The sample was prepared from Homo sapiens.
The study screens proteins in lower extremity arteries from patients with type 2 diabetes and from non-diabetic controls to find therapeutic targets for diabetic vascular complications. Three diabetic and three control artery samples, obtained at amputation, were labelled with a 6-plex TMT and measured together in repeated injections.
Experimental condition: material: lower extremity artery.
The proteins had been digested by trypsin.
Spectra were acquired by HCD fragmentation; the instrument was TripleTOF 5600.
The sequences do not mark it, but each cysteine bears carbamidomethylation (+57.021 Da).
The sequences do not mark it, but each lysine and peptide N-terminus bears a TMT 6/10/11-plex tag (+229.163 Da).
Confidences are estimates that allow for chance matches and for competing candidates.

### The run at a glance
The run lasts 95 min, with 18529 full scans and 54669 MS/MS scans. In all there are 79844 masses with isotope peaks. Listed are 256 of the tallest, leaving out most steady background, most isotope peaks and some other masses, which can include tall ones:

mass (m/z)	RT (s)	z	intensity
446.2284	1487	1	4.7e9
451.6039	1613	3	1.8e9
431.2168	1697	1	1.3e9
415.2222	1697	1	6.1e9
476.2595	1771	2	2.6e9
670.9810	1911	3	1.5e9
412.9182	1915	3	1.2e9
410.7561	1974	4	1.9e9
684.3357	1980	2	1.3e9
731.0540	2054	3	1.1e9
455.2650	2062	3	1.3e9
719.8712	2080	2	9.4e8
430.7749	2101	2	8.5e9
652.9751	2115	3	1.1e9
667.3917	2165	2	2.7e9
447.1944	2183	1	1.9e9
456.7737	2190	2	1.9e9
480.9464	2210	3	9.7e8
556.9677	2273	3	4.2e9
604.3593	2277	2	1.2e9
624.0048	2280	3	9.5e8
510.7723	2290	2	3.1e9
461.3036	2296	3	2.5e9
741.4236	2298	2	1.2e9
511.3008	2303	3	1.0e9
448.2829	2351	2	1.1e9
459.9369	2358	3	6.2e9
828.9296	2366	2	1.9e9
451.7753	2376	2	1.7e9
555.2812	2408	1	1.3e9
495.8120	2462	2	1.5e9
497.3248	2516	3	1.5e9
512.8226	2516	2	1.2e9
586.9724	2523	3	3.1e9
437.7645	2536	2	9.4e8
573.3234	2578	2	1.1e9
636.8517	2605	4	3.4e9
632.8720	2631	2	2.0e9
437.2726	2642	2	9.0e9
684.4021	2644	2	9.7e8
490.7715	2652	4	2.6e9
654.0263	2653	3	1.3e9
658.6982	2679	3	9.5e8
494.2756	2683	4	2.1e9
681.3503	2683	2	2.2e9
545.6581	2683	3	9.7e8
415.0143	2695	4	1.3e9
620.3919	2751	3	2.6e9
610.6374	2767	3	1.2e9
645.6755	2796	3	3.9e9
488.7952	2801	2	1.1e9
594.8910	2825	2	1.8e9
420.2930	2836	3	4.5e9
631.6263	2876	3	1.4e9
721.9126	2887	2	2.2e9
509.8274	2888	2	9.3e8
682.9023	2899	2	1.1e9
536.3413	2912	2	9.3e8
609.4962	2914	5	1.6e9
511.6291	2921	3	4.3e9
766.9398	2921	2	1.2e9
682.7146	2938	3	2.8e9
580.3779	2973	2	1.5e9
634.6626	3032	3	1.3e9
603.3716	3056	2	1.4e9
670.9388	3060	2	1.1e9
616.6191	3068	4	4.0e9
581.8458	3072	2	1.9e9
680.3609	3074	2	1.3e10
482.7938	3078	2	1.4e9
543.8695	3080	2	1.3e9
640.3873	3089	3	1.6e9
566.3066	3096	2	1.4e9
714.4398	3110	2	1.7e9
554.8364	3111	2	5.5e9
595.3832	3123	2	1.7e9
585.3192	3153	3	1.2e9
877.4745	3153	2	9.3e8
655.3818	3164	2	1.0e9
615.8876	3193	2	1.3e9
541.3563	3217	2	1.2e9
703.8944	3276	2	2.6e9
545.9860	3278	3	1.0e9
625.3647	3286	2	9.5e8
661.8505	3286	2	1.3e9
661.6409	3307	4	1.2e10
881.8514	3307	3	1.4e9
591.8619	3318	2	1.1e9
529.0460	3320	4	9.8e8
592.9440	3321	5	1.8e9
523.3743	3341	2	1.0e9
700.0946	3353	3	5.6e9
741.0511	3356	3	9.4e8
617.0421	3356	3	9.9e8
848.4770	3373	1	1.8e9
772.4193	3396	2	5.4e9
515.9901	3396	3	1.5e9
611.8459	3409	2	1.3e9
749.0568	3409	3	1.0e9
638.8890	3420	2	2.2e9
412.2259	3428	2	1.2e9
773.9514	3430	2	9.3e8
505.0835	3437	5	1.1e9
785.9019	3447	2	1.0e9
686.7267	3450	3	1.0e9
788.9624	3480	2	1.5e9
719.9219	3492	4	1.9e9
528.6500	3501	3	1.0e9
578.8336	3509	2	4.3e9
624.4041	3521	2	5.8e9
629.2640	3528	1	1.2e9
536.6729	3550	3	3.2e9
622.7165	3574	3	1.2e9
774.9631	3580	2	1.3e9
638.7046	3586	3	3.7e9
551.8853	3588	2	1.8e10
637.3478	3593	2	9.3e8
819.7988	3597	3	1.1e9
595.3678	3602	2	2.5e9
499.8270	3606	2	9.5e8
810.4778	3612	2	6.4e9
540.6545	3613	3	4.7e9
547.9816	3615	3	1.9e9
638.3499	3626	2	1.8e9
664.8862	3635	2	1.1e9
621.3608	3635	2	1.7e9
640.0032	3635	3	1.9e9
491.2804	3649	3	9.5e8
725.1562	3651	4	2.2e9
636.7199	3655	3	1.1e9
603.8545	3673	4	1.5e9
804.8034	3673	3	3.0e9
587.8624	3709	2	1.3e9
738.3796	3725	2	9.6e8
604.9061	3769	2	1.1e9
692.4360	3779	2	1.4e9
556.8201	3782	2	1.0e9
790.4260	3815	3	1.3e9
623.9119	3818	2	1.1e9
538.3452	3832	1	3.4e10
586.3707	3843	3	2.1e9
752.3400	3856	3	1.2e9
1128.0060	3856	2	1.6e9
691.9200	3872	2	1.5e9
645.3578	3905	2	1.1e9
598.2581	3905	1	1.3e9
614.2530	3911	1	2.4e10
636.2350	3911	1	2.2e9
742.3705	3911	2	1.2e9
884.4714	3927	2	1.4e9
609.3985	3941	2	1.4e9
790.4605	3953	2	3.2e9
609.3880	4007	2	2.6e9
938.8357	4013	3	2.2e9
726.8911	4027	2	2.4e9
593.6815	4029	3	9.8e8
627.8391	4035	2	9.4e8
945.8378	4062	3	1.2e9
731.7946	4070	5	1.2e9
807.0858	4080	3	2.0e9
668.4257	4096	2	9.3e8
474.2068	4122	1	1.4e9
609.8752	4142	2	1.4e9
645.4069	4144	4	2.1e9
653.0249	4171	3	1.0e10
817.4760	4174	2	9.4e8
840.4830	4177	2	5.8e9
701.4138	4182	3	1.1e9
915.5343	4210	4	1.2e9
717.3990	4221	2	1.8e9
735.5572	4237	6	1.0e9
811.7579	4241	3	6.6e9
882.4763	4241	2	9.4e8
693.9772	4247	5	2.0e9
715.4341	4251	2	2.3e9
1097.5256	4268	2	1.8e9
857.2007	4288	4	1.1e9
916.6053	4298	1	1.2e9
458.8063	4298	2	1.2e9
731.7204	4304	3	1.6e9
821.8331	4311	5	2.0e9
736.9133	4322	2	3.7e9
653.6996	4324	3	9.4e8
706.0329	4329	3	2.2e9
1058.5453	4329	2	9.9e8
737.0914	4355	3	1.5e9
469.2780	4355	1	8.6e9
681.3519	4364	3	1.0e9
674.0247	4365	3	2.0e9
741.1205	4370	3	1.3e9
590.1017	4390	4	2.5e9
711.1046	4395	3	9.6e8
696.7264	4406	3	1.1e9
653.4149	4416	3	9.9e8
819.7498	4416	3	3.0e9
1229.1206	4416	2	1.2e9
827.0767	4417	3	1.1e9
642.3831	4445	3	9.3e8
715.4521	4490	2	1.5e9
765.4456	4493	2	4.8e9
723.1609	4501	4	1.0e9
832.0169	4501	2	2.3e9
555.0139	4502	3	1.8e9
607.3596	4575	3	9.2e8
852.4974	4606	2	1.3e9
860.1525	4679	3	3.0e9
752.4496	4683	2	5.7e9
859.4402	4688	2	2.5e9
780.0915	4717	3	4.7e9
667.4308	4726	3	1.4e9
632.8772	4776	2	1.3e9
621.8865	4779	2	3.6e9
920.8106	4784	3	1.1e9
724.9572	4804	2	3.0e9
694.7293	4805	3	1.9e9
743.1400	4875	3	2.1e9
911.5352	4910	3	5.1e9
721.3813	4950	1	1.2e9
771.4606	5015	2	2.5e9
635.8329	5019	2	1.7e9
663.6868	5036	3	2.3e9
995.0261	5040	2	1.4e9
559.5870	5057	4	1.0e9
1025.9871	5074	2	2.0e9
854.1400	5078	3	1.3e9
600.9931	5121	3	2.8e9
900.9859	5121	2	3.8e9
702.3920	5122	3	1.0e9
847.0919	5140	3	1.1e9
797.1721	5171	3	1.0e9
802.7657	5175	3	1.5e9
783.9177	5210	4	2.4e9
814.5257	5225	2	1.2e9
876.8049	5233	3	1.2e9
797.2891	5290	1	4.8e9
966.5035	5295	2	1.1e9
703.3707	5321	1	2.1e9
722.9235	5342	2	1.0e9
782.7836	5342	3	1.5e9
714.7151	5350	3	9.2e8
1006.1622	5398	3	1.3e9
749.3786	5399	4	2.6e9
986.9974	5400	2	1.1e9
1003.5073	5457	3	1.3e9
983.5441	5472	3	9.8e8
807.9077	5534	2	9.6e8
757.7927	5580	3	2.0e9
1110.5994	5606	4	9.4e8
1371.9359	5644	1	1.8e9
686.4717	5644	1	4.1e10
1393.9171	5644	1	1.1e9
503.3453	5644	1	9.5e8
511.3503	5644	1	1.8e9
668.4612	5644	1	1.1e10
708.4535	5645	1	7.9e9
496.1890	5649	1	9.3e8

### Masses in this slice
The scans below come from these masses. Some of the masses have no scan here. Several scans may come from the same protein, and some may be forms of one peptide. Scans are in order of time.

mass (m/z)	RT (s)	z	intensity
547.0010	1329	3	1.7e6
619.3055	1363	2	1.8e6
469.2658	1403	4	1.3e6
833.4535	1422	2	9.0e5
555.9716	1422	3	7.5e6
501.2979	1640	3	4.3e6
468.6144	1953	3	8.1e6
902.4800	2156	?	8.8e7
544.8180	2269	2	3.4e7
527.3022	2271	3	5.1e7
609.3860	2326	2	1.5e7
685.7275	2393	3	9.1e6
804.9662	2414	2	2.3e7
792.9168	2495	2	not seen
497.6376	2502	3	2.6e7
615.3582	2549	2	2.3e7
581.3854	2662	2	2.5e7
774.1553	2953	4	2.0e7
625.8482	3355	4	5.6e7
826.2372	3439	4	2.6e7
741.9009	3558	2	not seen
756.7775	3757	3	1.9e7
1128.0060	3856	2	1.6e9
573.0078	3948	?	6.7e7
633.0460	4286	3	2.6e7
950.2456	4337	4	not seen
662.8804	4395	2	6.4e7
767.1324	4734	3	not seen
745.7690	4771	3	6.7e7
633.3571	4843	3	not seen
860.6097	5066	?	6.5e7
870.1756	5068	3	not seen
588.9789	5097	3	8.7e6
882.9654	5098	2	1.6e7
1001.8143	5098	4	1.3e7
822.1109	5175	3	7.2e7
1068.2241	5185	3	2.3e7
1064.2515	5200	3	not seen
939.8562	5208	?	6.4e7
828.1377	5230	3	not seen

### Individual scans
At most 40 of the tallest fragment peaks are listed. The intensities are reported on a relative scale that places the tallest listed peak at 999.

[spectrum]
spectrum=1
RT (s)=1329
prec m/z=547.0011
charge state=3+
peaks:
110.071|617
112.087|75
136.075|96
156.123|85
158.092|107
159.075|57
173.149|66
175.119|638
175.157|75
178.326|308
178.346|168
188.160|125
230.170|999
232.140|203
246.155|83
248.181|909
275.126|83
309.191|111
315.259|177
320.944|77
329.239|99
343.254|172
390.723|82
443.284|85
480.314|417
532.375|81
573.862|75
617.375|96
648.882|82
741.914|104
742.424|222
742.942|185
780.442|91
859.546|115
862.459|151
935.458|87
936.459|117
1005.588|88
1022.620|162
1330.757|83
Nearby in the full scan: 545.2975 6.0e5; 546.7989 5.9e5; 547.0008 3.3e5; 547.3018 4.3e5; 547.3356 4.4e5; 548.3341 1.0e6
Annotation: 175.119 is y_1, 532.375 is y_2, 859.546 is y_5, 1022.620 is y_6, 648.882 is y_8²⁺, 343.254 is b_1, 480.314 is b_2, 617.375 is b_3, 309.191 is b_3²⁺, 780.442 is b_4, 390.723 is b_4²⁺, 158.092 is y_1-NH3, 1005.588 is y_6-NH3, 315.259 is a_1, 275.126 is int HH, 110.071 is Imm-H, 112.087 is Imm-R-NH3, 136.075 is Imm-Y, 230.170 is tag ion
Plausible peptides:
- IHHYVVEKR	0.99

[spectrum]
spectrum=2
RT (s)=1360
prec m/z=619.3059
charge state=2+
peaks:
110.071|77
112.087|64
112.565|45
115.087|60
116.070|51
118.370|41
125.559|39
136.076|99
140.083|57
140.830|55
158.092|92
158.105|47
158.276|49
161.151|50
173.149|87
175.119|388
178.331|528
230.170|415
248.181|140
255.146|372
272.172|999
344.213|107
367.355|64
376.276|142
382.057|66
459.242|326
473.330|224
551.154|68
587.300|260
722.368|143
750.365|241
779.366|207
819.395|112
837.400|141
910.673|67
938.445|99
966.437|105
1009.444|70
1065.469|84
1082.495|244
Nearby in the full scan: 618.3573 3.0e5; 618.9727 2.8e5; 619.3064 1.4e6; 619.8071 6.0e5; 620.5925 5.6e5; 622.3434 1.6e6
Annotation: 175.119 is y_1, 272.172 is y_2, 779.366 is y_7, 344.213 is b_1, 459.242 is b_2, 587.300 is b_4, 750.365 is b_5, 837.400 is b_6, 966.437 is b_7, 158.092 is y_1-NH3, 255.146 is y_2-NH3, 819.395 is b_6-H2O, 722.368 is a_5, 938.445 is a_7, 112.087 is Imm-R-NH3, 136.076 is Imm-Y, 230.170 is tag ion
Plausible peptides:
- NDAGYSEPR	0.99

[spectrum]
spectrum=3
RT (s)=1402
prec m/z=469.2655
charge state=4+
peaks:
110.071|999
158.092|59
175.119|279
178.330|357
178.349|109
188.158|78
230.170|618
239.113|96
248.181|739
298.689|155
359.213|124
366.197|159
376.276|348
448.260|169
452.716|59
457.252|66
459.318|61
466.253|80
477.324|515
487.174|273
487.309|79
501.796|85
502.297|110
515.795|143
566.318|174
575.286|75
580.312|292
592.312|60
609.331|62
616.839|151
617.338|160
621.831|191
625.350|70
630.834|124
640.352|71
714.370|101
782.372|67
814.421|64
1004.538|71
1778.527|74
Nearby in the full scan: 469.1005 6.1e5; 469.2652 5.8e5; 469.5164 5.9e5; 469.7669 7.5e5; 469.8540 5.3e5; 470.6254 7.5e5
Annotation: 376.276 is y_1, 477.324 is y_2, 359.213 is b_1, 575.286 is b_3, 366.197 is b_4²⁺, 466.253 is b_6²⁺, 515.795 is b_7²⁺, 580.312 is b_8²⁺, 630.834 is b_9²⁺, 459.318 is y_2-H2O, 298.689 is y_3-H2O²⁺, 714.370 is b_4-NH3, 457.252 is b_6-H2O²⁺, 621.831 is b_9-H2O²⁺, 625.350 is prec³⁺, 239.113 is int TH, 110.071 is Imm-H, 230.170 is tag ion
Plausible peptides:
- ESERVTVETHTK	0.99

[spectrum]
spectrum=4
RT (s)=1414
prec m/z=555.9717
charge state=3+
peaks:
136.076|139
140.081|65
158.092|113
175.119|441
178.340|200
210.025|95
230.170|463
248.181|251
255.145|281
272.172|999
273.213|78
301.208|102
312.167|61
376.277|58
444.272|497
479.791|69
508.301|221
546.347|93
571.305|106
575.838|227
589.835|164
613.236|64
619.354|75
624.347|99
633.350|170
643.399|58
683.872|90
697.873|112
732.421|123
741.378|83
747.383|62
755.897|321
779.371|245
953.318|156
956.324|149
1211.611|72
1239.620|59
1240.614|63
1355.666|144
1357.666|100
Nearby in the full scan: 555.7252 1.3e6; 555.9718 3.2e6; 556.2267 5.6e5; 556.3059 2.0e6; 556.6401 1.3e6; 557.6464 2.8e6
Against scan 2, this peptide measures about 428.30 Da heavier. Shared peaks include that scan's y_1, y_2 and y_7.
Annotation: 175.119 is y_1, 272.172 is y_2, 779.371 is y_7, 301.208 is b_1, 444.272 is b_4²⁺, 479.791 is b_5²⁺, 508.301 is b_6²⁺, 589.835 is b_7²⁺, 633.350 is b_8²⁺, 697.873 is b_9²⁺, 158.092 is y_1-NH3, 255.145 is y_2-NH3, 624.347 is b_8-H2O²⁺, 273.213 is a_1, 136.076 is Imm-Y, 230.170 is tag ion
Plausible peptides:
- AKNDAGYSEPR	0.99

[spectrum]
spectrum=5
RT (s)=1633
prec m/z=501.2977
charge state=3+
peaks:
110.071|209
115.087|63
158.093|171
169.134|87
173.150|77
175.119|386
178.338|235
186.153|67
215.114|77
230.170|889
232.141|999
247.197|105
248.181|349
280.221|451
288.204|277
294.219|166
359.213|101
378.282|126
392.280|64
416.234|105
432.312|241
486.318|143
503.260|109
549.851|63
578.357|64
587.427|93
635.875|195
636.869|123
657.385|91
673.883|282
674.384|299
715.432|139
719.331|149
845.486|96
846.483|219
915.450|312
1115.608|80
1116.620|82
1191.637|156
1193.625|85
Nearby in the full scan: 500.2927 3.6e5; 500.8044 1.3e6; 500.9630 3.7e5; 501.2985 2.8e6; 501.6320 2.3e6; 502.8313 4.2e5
Annotation: 175.119 is y_1, 232.141 is y_2, 503.260 is y_5, 719.331 is y_7, 915.450 is y_9, 587.427 is b_1, 294.219 is b_1²⁺, 392.280 is b_3²⁺, 549.851 is b_6²⁺, 578.357 is b_7²⁺, 635.875 is b_8²⁺, 158.093 is y_1-NH3, 215.114 is y_2-NH3, 230.170 is tag ion
Plausible peptides:
- KPVSEVGDGR	0.99

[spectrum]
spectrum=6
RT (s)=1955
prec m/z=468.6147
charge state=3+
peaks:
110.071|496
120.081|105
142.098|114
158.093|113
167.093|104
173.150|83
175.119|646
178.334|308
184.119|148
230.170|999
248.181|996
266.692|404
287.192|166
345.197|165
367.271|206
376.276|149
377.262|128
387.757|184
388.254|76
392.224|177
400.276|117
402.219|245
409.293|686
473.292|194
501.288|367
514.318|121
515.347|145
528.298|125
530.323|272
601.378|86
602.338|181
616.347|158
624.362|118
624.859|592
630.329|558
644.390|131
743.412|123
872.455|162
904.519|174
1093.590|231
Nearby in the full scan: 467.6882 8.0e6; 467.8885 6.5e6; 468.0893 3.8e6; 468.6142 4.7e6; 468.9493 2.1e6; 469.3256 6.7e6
Annotation: 175.119 is y_1, 266.692 is y_2²⁺, 387.757 is y_4²⁺, 530.323 is y_7²⁺, 345.197 is b_1, 402.219 is b_2, 501.288 is b_3, 630.329 is b_4, 743.412 is b_5, 872.455 is b_6, 158.093 is y_1-NH3, 515.347 is y_2-NH3, 644.390 is y_3-NH3, 473.292 is a_3, 602.338 is a_4, 230.170 is tag ion
Plausible peptides:
- DGVEIEKR	0.99

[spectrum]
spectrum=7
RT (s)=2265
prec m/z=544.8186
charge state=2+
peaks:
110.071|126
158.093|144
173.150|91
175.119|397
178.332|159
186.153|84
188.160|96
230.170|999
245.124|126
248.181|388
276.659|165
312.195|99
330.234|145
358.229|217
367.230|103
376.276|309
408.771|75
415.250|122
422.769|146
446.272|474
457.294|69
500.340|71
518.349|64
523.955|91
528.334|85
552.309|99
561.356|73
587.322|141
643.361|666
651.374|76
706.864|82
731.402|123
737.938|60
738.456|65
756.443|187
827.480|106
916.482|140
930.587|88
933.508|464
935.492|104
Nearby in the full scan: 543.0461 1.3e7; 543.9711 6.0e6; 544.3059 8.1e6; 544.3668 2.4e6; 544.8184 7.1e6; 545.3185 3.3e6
Annotation: 175.119 is y_1, 446.272 is y_4, 731.402 is y_7, 358.229 is b_1, 415.250 is b_2, 528.334 is b_3, 643.361 is b_4, 756.443 is b_5, 827.480 is b_6, 158.093 is y_1-NH3, 245.124 is y_2-NH3, 330.234 is a_1, 500.340 is a_3, 230.170 is tag ion
Plausible peptides:
- QGIDLASR	0.99

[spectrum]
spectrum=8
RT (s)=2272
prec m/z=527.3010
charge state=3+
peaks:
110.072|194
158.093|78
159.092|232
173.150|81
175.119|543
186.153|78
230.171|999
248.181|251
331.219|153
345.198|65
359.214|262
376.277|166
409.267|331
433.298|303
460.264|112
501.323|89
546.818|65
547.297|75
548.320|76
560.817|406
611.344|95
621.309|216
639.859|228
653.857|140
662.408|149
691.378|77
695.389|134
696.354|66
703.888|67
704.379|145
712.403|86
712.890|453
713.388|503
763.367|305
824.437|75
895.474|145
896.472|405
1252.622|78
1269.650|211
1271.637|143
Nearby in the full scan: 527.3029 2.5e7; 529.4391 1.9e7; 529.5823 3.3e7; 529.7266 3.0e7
Annotation: 175.119 is y_1, 409.267 is y_4²⁺, 611.344 is y_8²⁺, 359.214 is b_1, 460.264 is b_2, 547.297 is b_3, 763.367 is b_5, 560.817 is b_6²⁺, 653.857 is b_7²⁺, 158.093 is y_1-NH3, 331.219 is a_1, 159.092 is Imm-W, 230.171 is tag ion
Plausible peptides:
- ETSTDKWVR	0.99

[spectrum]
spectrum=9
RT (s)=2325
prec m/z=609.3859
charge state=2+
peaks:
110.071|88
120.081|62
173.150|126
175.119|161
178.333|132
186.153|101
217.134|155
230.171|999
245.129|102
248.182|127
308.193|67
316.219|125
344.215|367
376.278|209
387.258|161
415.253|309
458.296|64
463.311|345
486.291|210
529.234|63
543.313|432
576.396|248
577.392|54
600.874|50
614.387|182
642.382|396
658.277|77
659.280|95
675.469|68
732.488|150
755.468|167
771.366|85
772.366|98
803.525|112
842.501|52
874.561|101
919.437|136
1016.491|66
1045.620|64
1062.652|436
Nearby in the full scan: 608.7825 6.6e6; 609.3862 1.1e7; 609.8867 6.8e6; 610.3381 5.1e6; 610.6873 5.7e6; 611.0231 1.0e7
Annotation: 376.278 is y_1, 463.311 is y_2, 576.396 is y_3, 675.469 is y_4, 732.488 is y_5, 803.525 is y_6, 874.561 is y_7, 344.215 is b_1, 415.253 is b_2, 486.291 is b_3, 543.313 is b_4, 642.382 is b_5, 755.468 is b_6, 842.501 is b_7, 316.219 is a_1, 387.258 is a_2, 458.296 is a_3, 614.387 is a_5, 600.874 is prec-NH3²⁺, 230.171 is tag ion
Plausible peptides:
- NAAGVISK	0.99

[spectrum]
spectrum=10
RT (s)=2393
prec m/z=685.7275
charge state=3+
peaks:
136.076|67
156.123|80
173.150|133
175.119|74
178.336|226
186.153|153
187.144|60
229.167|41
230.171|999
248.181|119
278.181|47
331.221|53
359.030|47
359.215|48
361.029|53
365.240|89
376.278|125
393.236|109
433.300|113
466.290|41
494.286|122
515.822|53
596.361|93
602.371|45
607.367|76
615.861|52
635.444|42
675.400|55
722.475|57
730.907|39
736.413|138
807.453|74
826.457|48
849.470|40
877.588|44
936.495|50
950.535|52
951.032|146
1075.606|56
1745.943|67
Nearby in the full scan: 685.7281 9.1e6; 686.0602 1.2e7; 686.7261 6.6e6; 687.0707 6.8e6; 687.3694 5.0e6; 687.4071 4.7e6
Annotation: 376.278 is y_1, 877.588 is y_4, 393.236 is b_1, 494.286 is b_2, 607.367 is b_3, 736.413 is b_4, 807.453 is b_5, 936.495 is b_6, 615.861 is y_7-H2O²⁺, 365.240 is a_1, 466.290 is a_2, 136.076 is Imm-Y, 230.171 is tag ion
Plausible peptides:
- YTIEAENQSGKK	0.99

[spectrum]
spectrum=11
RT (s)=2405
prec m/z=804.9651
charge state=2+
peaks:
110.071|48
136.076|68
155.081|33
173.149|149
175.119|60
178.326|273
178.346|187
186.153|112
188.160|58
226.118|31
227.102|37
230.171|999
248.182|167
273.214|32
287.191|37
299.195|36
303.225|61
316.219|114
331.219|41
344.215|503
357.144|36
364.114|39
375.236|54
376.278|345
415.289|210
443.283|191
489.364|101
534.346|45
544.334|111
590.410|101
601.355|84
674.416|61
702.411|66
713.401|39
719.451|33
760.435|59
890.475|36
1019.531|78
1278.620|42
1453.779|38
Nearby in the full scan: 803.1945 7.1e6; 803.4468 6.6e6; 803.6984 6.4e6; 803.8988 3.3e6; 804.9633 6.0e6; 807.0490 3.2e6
Annotation: 376.278 is y_1, 489.364 is y_2, 590.410 is y_3, 719.451 is y_4, 344.215 is b_1, 443.283 is b_2, 544.334 is b_3, 601.355 is b_4, 702.411 is b_5, 890.475 is b_7, 1019.531 is b_8, 316.219 is a_1, 415.289 is a_2, 230.171 is tag ion
Plausible peptides:
- NVTGTTSETIK	0.99

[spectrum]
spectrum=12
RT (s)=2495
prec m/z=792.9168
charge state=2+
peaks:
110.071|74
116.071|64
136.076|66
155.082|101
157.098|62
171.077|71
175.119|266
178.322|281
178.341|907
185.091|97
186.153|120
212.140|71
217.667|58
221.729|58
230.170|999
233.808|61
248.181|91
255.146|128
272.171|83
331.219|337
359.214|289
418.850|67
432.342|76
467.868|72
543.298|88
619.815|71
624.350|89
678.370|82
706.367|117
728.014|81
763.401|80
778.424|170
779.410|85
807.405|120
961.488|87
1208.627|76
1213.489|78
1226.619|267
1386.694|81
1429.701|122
Annotation: 175.119 is y_1, 272.171 is y_2, 624.350 is y_6, 778.424 is y_8, 1226.619 is y_12, 359.214 is b_1, 543.298 is b_3, 706.367 is b_4, 807.405 is b_5, 961.488 is b_7, 255.146 is y_2-NH3, 1208.627 is y_12-H2O, 331.219 is a_1, 678.370 is a_4, 779.410 is a_5, 136.076 is Imm-Y, 230.170 is tag ion
Plausible peptides:
- EPSYTPGPPSAPR	0.99

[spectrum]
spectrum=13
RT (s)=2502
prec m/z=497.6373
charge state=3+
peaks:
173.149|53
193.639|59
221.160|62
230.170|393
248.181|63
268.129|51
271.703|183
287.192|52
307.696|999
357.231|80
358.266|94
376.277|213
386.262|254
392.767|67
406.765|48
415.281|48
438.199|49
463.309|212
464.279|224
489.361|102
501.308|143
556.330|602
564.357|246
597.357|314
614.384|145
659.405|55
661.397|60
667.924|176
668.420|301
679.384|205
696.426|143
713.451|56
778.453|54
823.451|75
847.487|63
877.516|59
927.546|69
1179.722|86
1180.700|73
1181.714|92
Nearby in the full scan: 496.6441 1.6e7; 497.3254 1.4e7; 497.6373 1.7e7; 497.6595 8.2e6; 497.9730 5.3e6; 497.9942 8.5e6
Annotation: 376.277 is y_1, 463.309 is y_2, 564.357 is y_3, 679.384 is y_4, 778.453 is y_5, 877.516 is y_6, 193.639 is b_1²⁺, 614.384 is b_3, 307.696 is b_3²⁺, 713.451 is b_4, 357.231 is b_4²⁺, 406.765 is b_5²⁺, 927.546 is b_6, 464.279 is b_6²⁺, 358.266 is y_1-H2O, 597.357 is b_3-NH3, 696.426 is b_4-NH3, 230.170 is tag ion
Plausible peptides:
- RLDVVDTSK	0.99

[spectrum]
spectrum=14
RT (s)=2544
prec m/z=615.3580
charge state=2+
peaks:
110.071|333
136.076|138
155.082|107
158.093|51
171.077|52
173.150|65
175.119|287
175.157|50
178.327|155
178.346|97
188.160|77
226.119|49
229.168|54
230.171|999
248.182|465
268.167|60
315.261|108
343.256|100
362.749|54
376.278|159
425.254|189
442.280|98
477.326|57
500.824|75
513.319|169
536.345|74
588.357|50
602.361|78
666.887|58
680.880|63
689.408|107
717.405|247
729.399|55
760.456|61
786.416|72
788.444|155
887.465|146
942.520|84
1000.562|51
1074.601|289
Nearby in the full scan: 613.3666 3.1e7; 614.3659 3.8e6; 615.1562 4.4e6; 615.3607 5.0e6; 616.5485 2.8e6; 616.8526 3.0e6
Annotation: 175.119 is y_1, 442.280 is y_4, 513.319 is y_5, 786.416 is y_8, 887.465 is y_9, 343.256 is b_1, 588.357 is b_4, 717.405 is b_5, 788.444 is b_6, 942.520 is b_8, 158.093 is y_1-NH3, 425.254 is y_4-NH3, 315.261 is a_1, 689.408 is a_5, 226.119 is int APG, 268.167 is int PGI, 230.171 is tag ion
Plausible peptides:
- LTSGEAPGIR	0.99

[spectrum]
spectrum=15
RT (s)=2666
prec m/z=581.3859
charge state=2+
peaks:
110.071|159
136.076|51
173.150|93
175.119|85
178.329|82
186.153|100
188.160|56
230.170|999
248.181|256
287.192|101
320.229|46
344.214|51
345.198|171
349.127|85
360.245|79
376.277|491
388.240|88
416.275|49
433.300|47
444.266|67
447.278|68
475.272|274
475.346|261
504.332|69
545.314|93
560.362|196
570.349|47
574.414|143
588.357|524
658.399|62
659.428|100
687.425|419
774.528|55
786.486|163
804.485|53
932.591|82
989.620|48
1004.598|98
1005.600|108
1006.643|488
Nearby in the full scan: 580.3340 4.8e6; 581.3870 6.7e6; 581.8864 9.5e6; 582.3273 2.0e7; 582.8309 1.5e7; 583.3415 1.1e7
Annotation: 376.277 is y_1, 475.346 is y_2, 574.414 is y_3, 774.528 is y_5, 287.192 is b_1, 388.240 is b_2, 475.272 is b_3, 588.357 is b_4, 687.425 is b_5, 570.349 is b_4-H2O, 360.245 is a_2, 447.278 is a_3, 560.362 is a_4, 659.428 is a_5, 230.170 is tag ion
Plausible peptides:
- GTSLVVK	0.99

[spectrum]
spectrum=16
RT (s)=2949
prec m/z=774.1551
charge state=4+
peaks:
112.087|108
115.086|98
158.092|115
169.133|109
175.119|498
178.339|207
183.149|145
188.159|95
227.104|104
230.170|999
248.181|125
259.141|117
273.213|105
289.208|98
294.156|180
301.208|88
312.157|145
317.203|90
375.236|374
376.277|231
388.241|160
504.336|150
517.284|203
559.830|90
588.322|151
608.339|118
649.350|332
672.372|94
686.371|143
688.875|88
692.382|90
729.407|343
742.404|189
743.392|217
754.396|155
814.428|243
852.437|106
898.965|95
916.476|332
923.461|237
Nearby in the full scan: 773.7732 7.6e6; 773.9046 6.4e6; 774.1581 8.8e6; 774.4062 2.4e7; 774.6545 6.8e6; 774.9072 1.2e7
Annotation: 175.119 is y_1, 375.236 is y_3, 916.476 is y_8, 649.350 is y_12²⁺, 301.208 is b_1, 388.241 is b_2, 517.284 is b_3, 588.322 is b_4, 686.371 is b_11²⁺, 743.392 is b_12²⁺, 898.965 is b_15²⁺, 158.092 is y_1-NH3, 259.141 is y_2-NH3, 672.372 is y_6-H2O, 814.428 is b_6-NH3, 273.213 is a_1, 227.104 is int PE, 312.157 is int PVD, 112.087 is Imm-R-NH3, 230.170 is tag ion
Plausible peptides:
- ASEASRPIMAQNPVDAPGRPEVTDVTR	0.90

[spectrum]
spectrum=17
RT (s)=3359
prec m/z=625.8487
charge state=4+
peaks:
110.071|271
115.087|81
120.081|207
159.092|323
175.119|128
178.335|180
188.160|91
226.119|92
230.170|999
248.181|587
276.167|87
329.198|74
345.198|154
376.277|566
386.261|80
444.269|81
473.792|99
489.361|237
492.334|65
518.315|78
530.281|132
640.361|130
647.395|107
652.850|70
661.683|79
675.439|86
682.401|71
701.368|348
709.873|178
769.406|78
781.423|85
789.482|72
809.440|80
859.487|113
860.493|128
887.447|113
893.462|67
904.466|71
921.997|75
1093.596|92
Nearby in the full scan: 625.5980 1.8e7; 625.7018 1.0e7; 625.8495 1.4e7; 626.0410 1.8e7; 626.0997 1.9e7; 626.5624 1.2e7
Annotation: 376.277 is y_1, 489.361 is y_2, 675.439 is y_3, 789.482 is y_4, 809.440 is y_11²⁺, 921.997 is y_13²⁺, 345.198 is b_1, 444.269 is b_2, 329.198 is b_4²⁺, 640.361 is b_4-NH3, 652.850 is b_10-NH3²⁺, 709.873 is b_11-NH3²⁺, 904.466 is b_14-NH3²⁺, 120.081 is Imm-F, 159.092 is Imm-W, 230.170 is tag ion
Plausible peptides:
- DVGRPQPGRENFQNWLK picked at isotope +1	0.90

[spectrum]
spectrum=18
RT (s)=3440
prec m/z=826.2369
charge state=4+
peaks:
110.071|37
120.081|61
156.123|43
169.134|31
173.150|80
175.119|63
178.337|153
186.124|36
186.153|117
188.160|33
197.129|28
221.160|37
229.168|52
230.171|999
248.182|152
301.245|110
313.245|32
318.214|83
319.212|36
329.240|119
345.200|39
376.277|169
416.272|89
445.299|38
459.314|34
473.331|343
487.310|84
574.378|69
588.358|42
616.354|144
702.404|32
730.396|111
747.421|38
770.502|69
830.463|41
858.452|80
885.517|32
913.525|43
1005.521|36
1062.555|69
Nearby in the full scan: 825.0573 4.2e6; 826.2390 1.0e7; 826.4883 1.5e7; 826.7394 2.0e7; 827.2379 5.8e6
Annotation: 376.277 is y_1, 473.331 is y_2, 574.378 is y_3, 770.502 is y_5, 329.240 is b_1, 416.272 is b_2, 487.310 is b_3, 616.354 is b_4, 730.396 is b_5, 858.452 is b_6, 1005.521 is b_7, 1062.555 is b_8, 301.245 is a_1, 459.314 is a_3, 588.358 is a_4, 702.404 is a_5, 830.463 is a_6, 169.134 is int PV-CO, 197.129 is int PV, 445.299 is int SK, 913.525 is int PLKSEE, 120.081 is Imm-F, 230.171 is tag ion
Plausible peptides:
- VSAENQFGISKPLKSEEPVTPK	0.99

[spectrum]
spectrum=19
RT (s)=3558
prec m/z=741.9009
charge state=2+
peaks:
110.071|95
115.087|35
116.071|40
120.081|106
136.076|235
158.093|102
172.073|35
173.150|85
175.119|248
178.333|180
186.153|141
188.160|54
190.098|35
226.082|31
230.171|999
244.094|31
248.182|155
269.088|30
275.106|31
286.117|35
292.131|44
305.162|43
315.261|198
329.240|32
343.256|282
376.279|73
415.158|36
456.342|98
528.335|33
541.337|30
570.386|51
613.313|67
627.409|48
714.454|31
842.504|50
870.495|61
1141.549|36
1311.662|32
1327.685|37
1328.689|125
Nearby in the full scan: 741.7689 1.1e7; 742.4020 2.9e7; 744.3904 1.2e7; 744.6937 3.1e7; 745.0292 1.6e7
Annotation: 175.119 is y_1, 613.313 is y_4, 343.256 is b_1, 456.342 is b_2, 570.386 is b_3, 627.409 is b_4, 870.495 is b_6, 158.093 is y_1-NH3, 305.162 is y_2-NH3, 315.261 is a_1, 842.504 is a_6, 286.117 is int NGN, 415.158 is int NGNE, 120.081 is Imm-F, 136.076 is Imm-Y, 230.171 is tag ion
Plausible peptides:
- LINGNEYQFR	0.99

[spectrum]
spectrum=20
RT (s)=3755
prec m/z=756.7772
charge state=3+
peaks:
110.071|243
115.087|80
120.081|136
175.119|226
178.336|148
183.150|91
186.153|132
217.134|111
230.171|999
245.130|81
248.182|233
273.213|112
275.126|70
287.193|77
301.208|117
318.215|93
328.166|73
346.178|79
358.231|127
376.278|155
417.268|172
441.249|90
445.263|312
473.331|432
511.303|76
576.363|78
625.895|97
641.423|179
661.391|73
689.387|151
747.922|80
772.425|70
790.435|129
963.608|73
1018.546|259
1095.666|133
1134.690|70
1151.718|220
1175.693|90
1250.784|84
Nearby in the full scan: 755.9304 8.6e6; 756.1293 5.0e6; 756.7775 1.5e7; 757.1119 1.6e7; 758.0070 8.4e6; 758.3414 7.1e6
Annotation: 376.278 is y_1, 473.331 is y_2, 641.423 is y_4, 1151.718 is y_9, 576.363 is y_9²⁺, 1250.784 is y_10, 625.895 is y_10²⁺, 301.208 is b_1, 358.231 is b_2, 445.263 is b_3, 689.387 is b_5, 790.435 is b_6, 1018.546 is b_8, 1134.690 is y_9-NH3, 772.425 is b_6-H2O, 273.213 is a_1, 417.268 is a_3, 661.391 is a_5, 217.134 is int PF-CO, 245.130 is int PF, 328.166 is int PFT-H2O, 346.178 is int PFT, 511.303 is int PISGR, 120.081 is Imm-F, 230.171 is tag ion
Plausible peptides:
- AGSPFTIDVPISGRPAPK	0.99

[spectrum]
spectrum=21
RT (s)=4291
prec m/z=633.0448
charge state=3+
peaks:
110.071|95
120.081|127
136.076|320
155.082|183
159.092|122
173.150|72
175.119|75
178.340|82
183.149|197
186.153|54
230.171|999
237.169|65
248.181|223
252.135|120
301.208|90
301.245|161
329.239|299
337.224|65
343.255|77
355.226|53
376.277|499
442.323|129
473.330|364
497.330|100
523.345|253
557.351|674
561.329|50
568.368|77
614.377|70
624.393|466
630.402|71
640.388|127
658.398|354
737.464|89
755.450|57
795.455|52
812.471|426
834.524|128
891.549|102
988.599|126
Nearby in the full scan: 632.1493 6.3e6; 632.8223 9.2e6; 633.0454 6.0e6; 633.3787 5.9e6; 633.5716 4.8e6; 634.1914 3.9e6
Annotation: 376.277 is y_1, 523.345 is y_2, 624.393 is y_3, 834.524 is y_5, 891.549 is y_6, 988.599 is y_7, 329.239 is b_1, 442.323 is b_2, 557.351 is b_3, 658.398 is b_4, 755.450 is b_5, 812.471 is b_6, 640.388 is b_4-H2O, 301.245 is a_1, 630.402 is a_4, 155.082 is int PG, 252.135 is int PGP, 120.081 is Imm-F, 230.171 is tag ion
Plausible peptides:
- VLDTPGPPGPITFK	0.99

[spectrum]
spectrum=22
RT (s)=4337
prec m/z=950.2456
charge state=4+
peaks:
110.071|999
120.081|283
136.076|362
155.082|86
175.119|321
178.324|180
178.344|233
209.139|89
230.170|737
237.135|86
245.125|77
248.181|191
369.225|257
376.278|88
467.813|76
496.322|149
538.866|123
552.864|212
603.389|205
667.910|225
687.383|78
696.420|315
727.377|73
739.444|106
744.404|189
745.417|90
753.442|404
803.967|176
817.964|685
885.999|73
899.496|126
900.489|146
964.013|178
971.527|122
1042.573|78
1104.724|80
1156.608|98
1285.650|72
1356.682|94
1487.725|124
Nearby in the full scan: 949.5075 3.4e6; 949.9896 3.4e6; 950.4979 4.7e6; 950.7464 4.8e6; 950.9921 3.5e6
Annotation: 175.119 is y_1, 687.383 is y_7, 744.404 is y_8, 900.489 is y_10, 971.527 is y_11, 1042.573 is y_12, 1156.608 is y_13, 1285.650 is y_14, 1356.682 is y_15, 1487.725 is y_16, 467.813 is b_4²⁺, 496.322 is b_5²⁺, 1104.724 is b_6, 552.864 is b_6²⁺, 603.389 is b_7²⁺, 667.910 is b_8²⁺, 696.420 is b_9²⁺, 753.442 is b_10²⁺, 817.964 is b_11²⁺, 899.496 is b_12²⁺, 964.013 is b_13²⁺, 245.125 is y_2-NH3, 727.377 is y_8-NH3, 155.082 is int GP, 209.139 is int HV-CO, 237.135 is int HV, 110.071 is Imm-H, 120.081 is Imm-F, 136.076 is Imm-Y, 230.170 is tag ion
Plausible peptides:
- FKVTGLTEGNEYEFHVMAENAAGVGPASGISR picked at isotope +1	0.99

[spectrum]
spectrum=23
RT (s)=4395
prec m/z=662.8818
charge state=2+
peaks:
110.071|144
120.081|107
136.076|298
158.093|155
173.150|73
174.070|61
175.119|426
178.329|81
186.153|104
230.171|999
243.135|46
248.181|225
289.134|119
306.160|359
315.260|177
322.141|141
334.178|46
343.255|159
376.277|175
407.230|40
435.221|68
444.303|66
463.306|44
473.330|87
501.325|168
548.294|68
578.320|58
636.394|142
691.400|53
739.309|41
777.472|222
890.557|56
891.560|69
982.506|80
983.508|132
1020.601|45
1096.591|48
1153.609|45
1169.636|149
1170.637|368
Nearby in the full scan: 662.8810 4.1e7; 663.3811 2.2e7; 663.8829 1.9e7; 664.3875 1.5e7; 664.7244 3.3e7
Annotation: 175.119 is y_1, 306.160 is y_2, 982.506 is y_8, 343.255 is b_1, 444.303 is b_2, 501.325 is b_3, 777.472 is b_5, 890.557 is b_6, 158.093 is y_1-NH3, 289.134 is y_2-NH3, 315.260 is a_1, 473.330 is a_3, 243.135 is int LE, 322.141 is int TGY, 334.178 is int GYL, 136.076 is Imm-Y, 230.171 is tag ion
Plausible peptides:
- ITGYLLEMR	0.99

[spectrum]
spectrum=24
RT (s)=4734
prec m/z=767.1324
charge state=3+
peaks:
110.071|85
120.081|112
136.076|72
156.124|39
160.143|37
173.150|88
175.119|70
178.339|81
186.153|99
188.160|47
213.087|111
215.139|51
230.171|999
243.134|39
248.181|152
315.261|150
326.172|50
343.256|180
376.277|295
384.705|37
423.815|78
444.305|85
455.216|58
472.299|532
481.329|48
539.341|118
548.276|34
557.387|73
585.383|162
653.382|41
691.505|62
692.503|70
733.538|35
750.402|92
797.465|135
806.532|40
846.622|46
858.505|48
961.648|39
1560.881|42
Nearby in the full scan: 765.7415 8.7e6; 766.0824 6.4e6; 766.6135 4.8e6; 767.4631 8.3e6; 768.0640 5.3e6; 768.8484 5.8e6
Annotation: 376.277 is y_1, 733.538 is y_2, 846.622 is y_3, 423.815 is y_3²⁺, 961.648 is y_4, 481.329 is y_4²⁺, 343.256 is b_1, 472.299 is b_2, 585.383 is b_3, 797.465 is b_5, 315.261 is a_1, 444.305 is a_2, 557.387 is a_3, 213.087 is int PD, 215.139 is int EI-CO, 243.134 is int EI, 326.172 is int IPD, 455.216 is int EIPD, 230.171 is tag ion
Plausible peptides:
- IEIPDLELADDLKK	0.99

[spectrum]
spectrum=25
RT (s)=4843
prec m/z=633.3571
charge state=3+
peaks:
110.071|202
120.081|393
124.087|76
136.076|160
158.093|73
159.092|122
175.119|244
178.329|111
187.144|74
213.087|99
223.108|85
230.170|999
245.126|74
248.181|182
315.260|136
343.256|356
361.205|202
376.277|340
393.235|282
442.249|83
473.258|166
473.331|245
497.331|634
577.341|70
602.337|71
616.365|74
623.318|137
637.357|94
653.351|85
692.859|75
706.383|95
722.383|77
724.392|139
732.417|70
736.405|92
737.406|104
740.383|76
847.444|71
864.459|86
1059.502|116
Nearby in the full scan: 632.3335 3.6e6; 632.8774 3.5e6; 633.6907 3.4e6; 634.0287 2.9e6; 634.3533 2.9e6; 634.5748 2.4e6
Annotation: 175.119 is y_1, 623.318 is y_5, 736.405 is y_6, 864.459 is y_7, 343.256 is b_1, 497.331 is b_3, 158.093 is y_1-NH3, 245.126 is y_2-NH3, 692.859 is y_12-NH3²⁺, 315.260 is a_1, 120.081 is Imm-F, 230.170 is tag ion
Plausible peptides:
- IPGPPETLQIFDVSR	0.90

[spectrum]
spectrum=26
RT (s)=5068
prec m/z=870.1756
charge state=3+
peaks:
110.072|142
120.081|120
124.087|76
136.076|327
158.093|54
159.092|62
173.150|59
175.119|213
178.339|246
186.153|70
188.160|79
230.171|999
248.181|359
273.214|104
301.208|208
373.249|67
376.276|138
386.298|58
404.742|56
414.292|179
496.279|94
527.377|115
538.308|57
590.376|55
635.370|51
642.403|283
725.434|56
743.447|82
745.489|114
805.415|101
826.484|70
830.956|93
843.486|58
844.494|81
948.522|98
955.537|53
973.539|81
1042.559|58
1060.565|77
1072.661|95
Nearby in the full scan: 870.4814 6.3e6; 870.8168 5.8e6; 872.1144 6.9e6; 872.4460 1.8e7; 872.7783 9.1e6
Annotation: 175.119 is y_1, 745.489 is y_4, 373.249 is y_4²⁺, 1072.661 is y_7, 301.208 is b_1, 414.292 is b_2, 527.377 is b_3, 642.403 is b_4, 743.447 is b_5, 844.494 is b_6, 973.539 is b_7, 1060.565 is b_8, 158.093 is y_1-NH3, 843.486 is y_5-NH3, 725.434 is b_5-H2O, 826.484 is b_6-H2O, 955.537 is b_7-H2O, 1042.559 is b_8-H2O, 273.214 is a_1, 386.298 is a_2, 136.076 is Imm-Y, 230.171 is tag ion
Plausible peptides:
- AIIDTTESYSLLIVDKVNR	0.99

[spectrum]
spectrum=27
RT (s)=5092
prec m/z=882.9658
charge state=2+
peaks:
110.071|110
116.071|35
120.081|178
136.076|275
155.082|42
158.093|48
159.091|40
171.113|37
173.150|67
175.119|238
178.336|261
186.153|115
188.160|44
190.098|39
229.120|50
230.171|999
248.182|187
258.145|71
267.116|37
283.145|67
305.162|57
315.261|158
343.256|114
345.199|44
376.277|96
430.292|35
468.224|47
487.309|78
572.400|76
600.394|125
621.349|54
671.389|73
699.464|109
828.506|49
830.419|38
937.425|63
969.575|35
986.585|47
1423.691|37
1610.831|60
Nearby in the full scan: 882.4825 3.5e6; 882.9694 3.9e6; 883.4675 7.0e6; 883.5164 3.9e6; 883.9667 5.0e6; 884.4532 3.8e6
Annotation: 175.119 is y_1, 937.425 is y_7, 343.256 is b_1, 430.292 is b_2, 487.309 is b_3, 600.394 is b_4, 699.464 is b_5, 828.506 is b_6, 986.585 is b_8, 158.093 is y_1-NH3, 305.162 is y_2-NH3, 468.224 is y_3-NH3, 315.261 is a_1, 572.400 is a_4, 258.145 is int SGL, 120.081 is Imm-F, 136.076 is Imm-Y, 230.171 is tag ion
Plausible peptides:
- ISGLVEGTMYYFR	0.99

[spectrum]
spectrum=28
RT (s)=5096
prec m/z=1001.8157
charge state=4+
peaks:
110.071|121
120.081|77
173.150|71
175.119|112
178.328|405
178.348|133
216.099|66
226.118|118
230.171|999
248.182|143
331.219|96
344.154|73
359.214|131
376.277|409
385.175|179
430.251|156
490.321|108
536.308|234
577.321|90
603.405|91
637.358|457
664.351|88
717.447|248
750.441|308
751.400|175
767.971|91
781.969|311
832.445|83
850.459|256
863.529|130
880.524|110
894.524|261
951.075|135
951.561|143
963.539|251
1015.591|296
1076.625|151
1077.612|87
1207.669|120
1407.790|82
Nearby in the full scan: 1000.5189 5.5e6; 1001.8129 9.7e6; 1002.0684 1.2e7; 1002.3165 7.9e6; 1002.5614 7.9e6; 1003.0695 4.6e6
Annotation: 376.277 is y_1, 536.308 is y_2, 637.358 is y_3, 750.441 is y_4, 863.529 is y_5, 359.214 is b_1, 430.251 is b_2, 577.321 is b_3, 664.351 is b_4, 850.459 is b_6, 963.539 is b_7, 1076.625 is b_8, 717.447 is b_9²⁺, 781.969 is b_10²⁺, 894.524 is b_12²⁺, 951.075 is b_13²⁺, 1015.591 is b_14²⁺, 1207.669 is b_18²⁺, 832.445 is b_6-H2O, 331.219 is a_1, 216.099 is int TN, 226.118 is int PQ, 385.175 is int PTAD, 120.081 is Imm-F, 230.171 is tag ion
Plausible peptides:
- EAFSSVIIKEPQIEPTADLTGITNQLITCK	0.99

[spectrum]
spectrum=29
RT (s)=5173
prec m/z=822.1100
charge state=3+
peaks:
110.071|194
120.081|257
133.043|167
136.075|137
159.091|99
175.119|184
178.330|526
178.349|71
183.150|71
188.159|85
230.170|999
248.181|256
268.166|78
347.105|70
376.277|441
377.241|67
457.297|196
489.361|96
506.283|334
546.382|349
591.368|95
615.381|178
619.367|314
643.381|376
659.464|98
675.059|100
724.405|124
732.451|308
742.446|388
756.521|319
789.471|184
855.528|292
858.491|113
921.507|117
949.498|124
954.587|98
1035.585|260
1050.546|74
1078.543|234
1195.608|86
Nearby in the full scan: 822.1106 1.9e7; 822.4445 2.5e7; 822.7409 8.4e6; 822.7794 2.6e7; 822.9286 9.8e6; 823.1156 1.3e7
Annotation: 175.119 is y_1, 724.405 is y_6, 1035.585 is y_9, 1195.608 is y_10, 457.297 is b_2, 643.381 is b_3, 742.446 is b_4, 855.528 is b_5, 954.587 is b_6, 921.507 is y_8-NH3, 615.381 is a_3, 347.105 is int GEC, 133.043 is Imm-C(cam), 136.075 is Imm-Y, 159.091 is Imm-W, 230.170 is tag ion
Plausible peptides:
- LNWVIVEGECPTLSYVVTR	0.99
Probably mixed in: FELLGCELNGCANPLGLK/3 at m/z 821.78, with 376.277 is y_1, 489.361 is y_2, 506.283 is b_2, 546.382 is y_3, 619.367 is b_3, 659.464 is y_4, 732.451 is b_4, 756.521 is y_5, 789.471 is b_5, 949.498 is b_6, 1078.543 is b_7

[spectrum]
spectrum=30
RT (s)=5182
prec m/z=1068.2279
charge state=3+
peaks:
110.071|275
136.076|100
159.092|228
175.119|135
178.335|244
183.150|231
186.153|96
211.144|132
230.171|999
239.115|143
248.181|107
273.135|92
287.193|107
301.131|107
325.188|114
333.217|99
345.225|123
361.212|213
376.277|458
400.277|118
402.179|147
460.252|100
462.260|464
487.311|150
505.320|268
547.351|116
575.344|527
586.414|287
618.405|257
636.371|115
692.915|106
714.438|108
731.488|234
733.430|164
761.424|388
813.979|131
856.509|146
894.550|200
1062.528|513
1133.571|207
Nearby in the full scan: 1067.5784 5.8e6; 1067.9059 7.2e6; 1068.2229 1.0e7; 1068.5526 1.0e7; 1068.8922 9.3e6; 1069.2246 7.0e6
Annotation: 376.277 is y_1, 505.320 is y_2, 618.405 is y_3, 731.488 is y_4, 894.550 is y_5, 361.212 is b_1, 462.260 is b_2, 575.344 is b_3, 761.424 is b_4, 1062.528 is b_6, 1133.571 is b_7, 487.311 is y_2-H2O, 333.217 is a_1, 547.351 is a_3, 733.430 is a_4, 183.150 is int PL-CO, 211.144 is int PL, 239.115 is int TH, 273.135 is int HY-CO, 301.131 is int HY, 325.188 is int PLN, 402.179 is int THY, 110.071 is Imm-H, 136.076 is Imm-Y, 159.092 is Imm-W, 230.171 is tag ion
Plausible peptides:
- MTLWWDAPLNDGCAPITHYIIEK	0.99

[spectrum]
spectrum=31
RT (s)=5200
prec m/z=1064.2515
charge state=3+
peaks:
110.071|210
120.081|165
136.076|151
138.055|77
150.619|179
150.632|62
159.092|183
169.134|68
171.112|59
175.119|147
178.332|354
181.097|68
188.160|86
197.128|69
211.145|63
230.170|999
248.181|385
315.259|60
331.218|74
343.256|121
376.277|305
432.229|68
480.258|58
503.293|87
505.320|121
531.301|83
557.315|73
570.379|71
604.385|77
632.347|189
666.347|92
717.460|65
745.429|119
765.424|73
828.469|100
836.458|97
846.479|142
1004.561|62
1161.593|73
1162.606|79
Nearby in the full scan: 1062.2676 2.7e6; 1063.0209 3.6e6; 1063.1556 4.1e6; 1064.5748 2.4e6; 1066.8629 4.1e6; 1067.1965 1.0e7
Annotation: 376.277 is y_1, 505.320 is y_2, 604.385 is y_3, 432.229 is b_2, 531.301 is b_3, 632.347 is b_4, 745.429 is b_5, 846.479 is b_6, 1161.593 is b_8, 828.469 is b_6-H2O, 136.076 is Imm-Y, 159.092 is Imm-W, 230.170 is tag ion, 1162.606 is b_8 isotope
Plausible peptides:
- DSVTITWEIPTIDGGAPVNNYIVEK picked at isotope +1	0.85

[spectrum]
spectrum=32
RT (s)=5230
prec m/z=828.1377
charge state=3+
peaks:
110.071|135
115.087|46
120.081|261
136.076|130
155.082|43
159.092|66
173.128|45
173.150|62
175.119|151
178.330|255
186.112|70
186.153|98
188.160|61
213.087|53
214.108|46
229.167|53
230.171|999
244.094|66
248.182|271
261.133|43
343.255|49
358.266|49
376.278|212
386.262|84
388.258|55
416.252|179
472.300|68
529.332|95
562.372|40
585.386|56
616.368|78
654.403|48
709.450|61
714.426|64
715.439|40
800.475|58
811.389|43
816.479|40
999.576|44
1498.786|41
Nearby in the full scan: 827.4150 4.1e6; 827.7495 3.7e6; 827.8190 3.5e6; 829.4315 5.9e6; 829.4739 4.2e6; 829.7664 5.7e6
Annotation: 376.278 is y_1, 562.372 is y_3, 709.450 is y_4, 654.403 is y_9²⁺, 416.252 is b_1, 529.332 is b_2, 616.368 is b_3, 715.439 is b_4, 816.479 is b_5, 358.266 is y_1-H2O, 388.258 is a_1, 120.081 is Imm-F, 159.092 is Imm-W, 230.171 is tag ion
Plausible peptides:
- WISVTTEEIRETVFSVK	0.99

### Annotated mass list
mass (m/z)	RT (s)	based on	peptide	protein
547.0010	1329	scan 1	IHHYVVEKR	TTN
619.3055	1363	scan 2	NDAGYSEPR	TTN
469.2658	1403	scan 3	ESERVTVETHTK	TTN
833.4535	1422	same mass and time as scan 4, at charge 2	AKNDAGYSEPR	TTN
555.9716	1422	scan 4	AKNDAGYSEPR	TTN
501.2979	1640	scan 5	KPVSEVGDGR	TTN
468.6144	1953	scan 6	DGVEIEKR	TTN
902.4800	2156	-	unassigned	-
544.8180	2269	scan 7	QGIDLASR	TTN
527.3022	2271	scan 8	ETSTDKWVR	TTN
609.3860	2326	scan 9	NAAGVISK	TTN
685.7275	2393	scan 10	YTIEAENQSGKK	TTN
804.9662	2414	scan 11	NVTGTTSETIK	TTN
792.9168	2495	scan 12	EPSYTPGPPSAPR	TTN
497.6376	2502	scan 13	RLDVVDTSK	TTN
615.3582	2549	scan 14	LTSGEAPGIR	TTN
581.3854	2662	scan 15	GTSLVVK	TTN
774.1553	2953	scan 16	ASEASRPIMAQNPVDAPGRPEVTDVTR	TTN
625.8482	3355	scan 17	DVGRPQPGRENFQNWLK picked at isotope +1	TAGLN2
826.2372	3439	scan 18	VSAENQFGISKPLKSEEPVTPK	TTN
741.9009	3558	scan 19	LINGNEYQFR	TTN
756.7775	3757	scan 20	AGSPFTIDVPISGRPAPK	TTN
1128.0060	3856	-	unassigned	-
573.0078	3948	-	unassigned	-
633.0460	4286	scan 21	VLDTPGPPGPITFK	TTN
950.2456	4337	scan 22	FKVTGLTEGNEYEFHVMAENAAGVGPASGISR picked at isotope +1	TTN
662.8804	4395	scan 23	ITGYLLEMR	TTN
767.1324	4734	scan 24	IEIPDLELADDLKK	TTN
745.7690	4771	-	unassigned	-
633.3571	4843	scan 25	IPGPPETLQIFDVSR	TTN
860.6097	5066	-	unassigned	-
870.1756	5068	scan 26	AIIDTTESYSLLIVDKVNR	TTN
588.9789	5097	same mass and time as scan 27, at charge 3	ISGLVEGTMYYFR	TTN
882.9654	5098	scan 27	ISGLVEGTMYYFR	TTN
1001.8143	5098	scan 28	EAFSSVIIKEPQIEPTADLTGITNQLITCK	TTN
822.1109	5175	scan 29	LNWVIVEGECPTLSYVVTR	TTN
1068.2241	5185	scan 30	MTLWWDAPLNDGCAPITHYIIEK	TTN
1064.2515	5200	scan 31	DSVTITWEIPTIDGGAPVNNYIVEK picked at isotope +1	TTN
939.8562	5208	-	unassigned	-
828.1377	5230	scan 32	WISVTTEEIRETVFSVK	TTN

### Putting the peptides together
- Scans 1, 2, 3, 4, 5, 6, 7, 8, 9, 10, 11, 12, 13, 14, 15, 16, 18, 19, 20, 21, 22, 23, 24, 25, 26, 27, 28, 29, 30, 31 and 32: 31 peptides of Titin (TTN, Q8WZ42). These scans cover residues 28922-28929, 28996-29018, 29043-29052, 29139-29170, 29372-29385, 29407-29415, 29478-29486, 29504-29512, 29547-29605, 29853-29879, 29905-29914, 29947-29954, 30112-30130, 30264-30276, 30368-30381, 30410-30436, 30442-30453, 30479-30503, 30525-30537, 30708-30719, 30742-30752, 30858-30872, 31211-31217, 31229-31250, 31297-31305, 31454-31463 and 31798-31814 of its 34350 residues.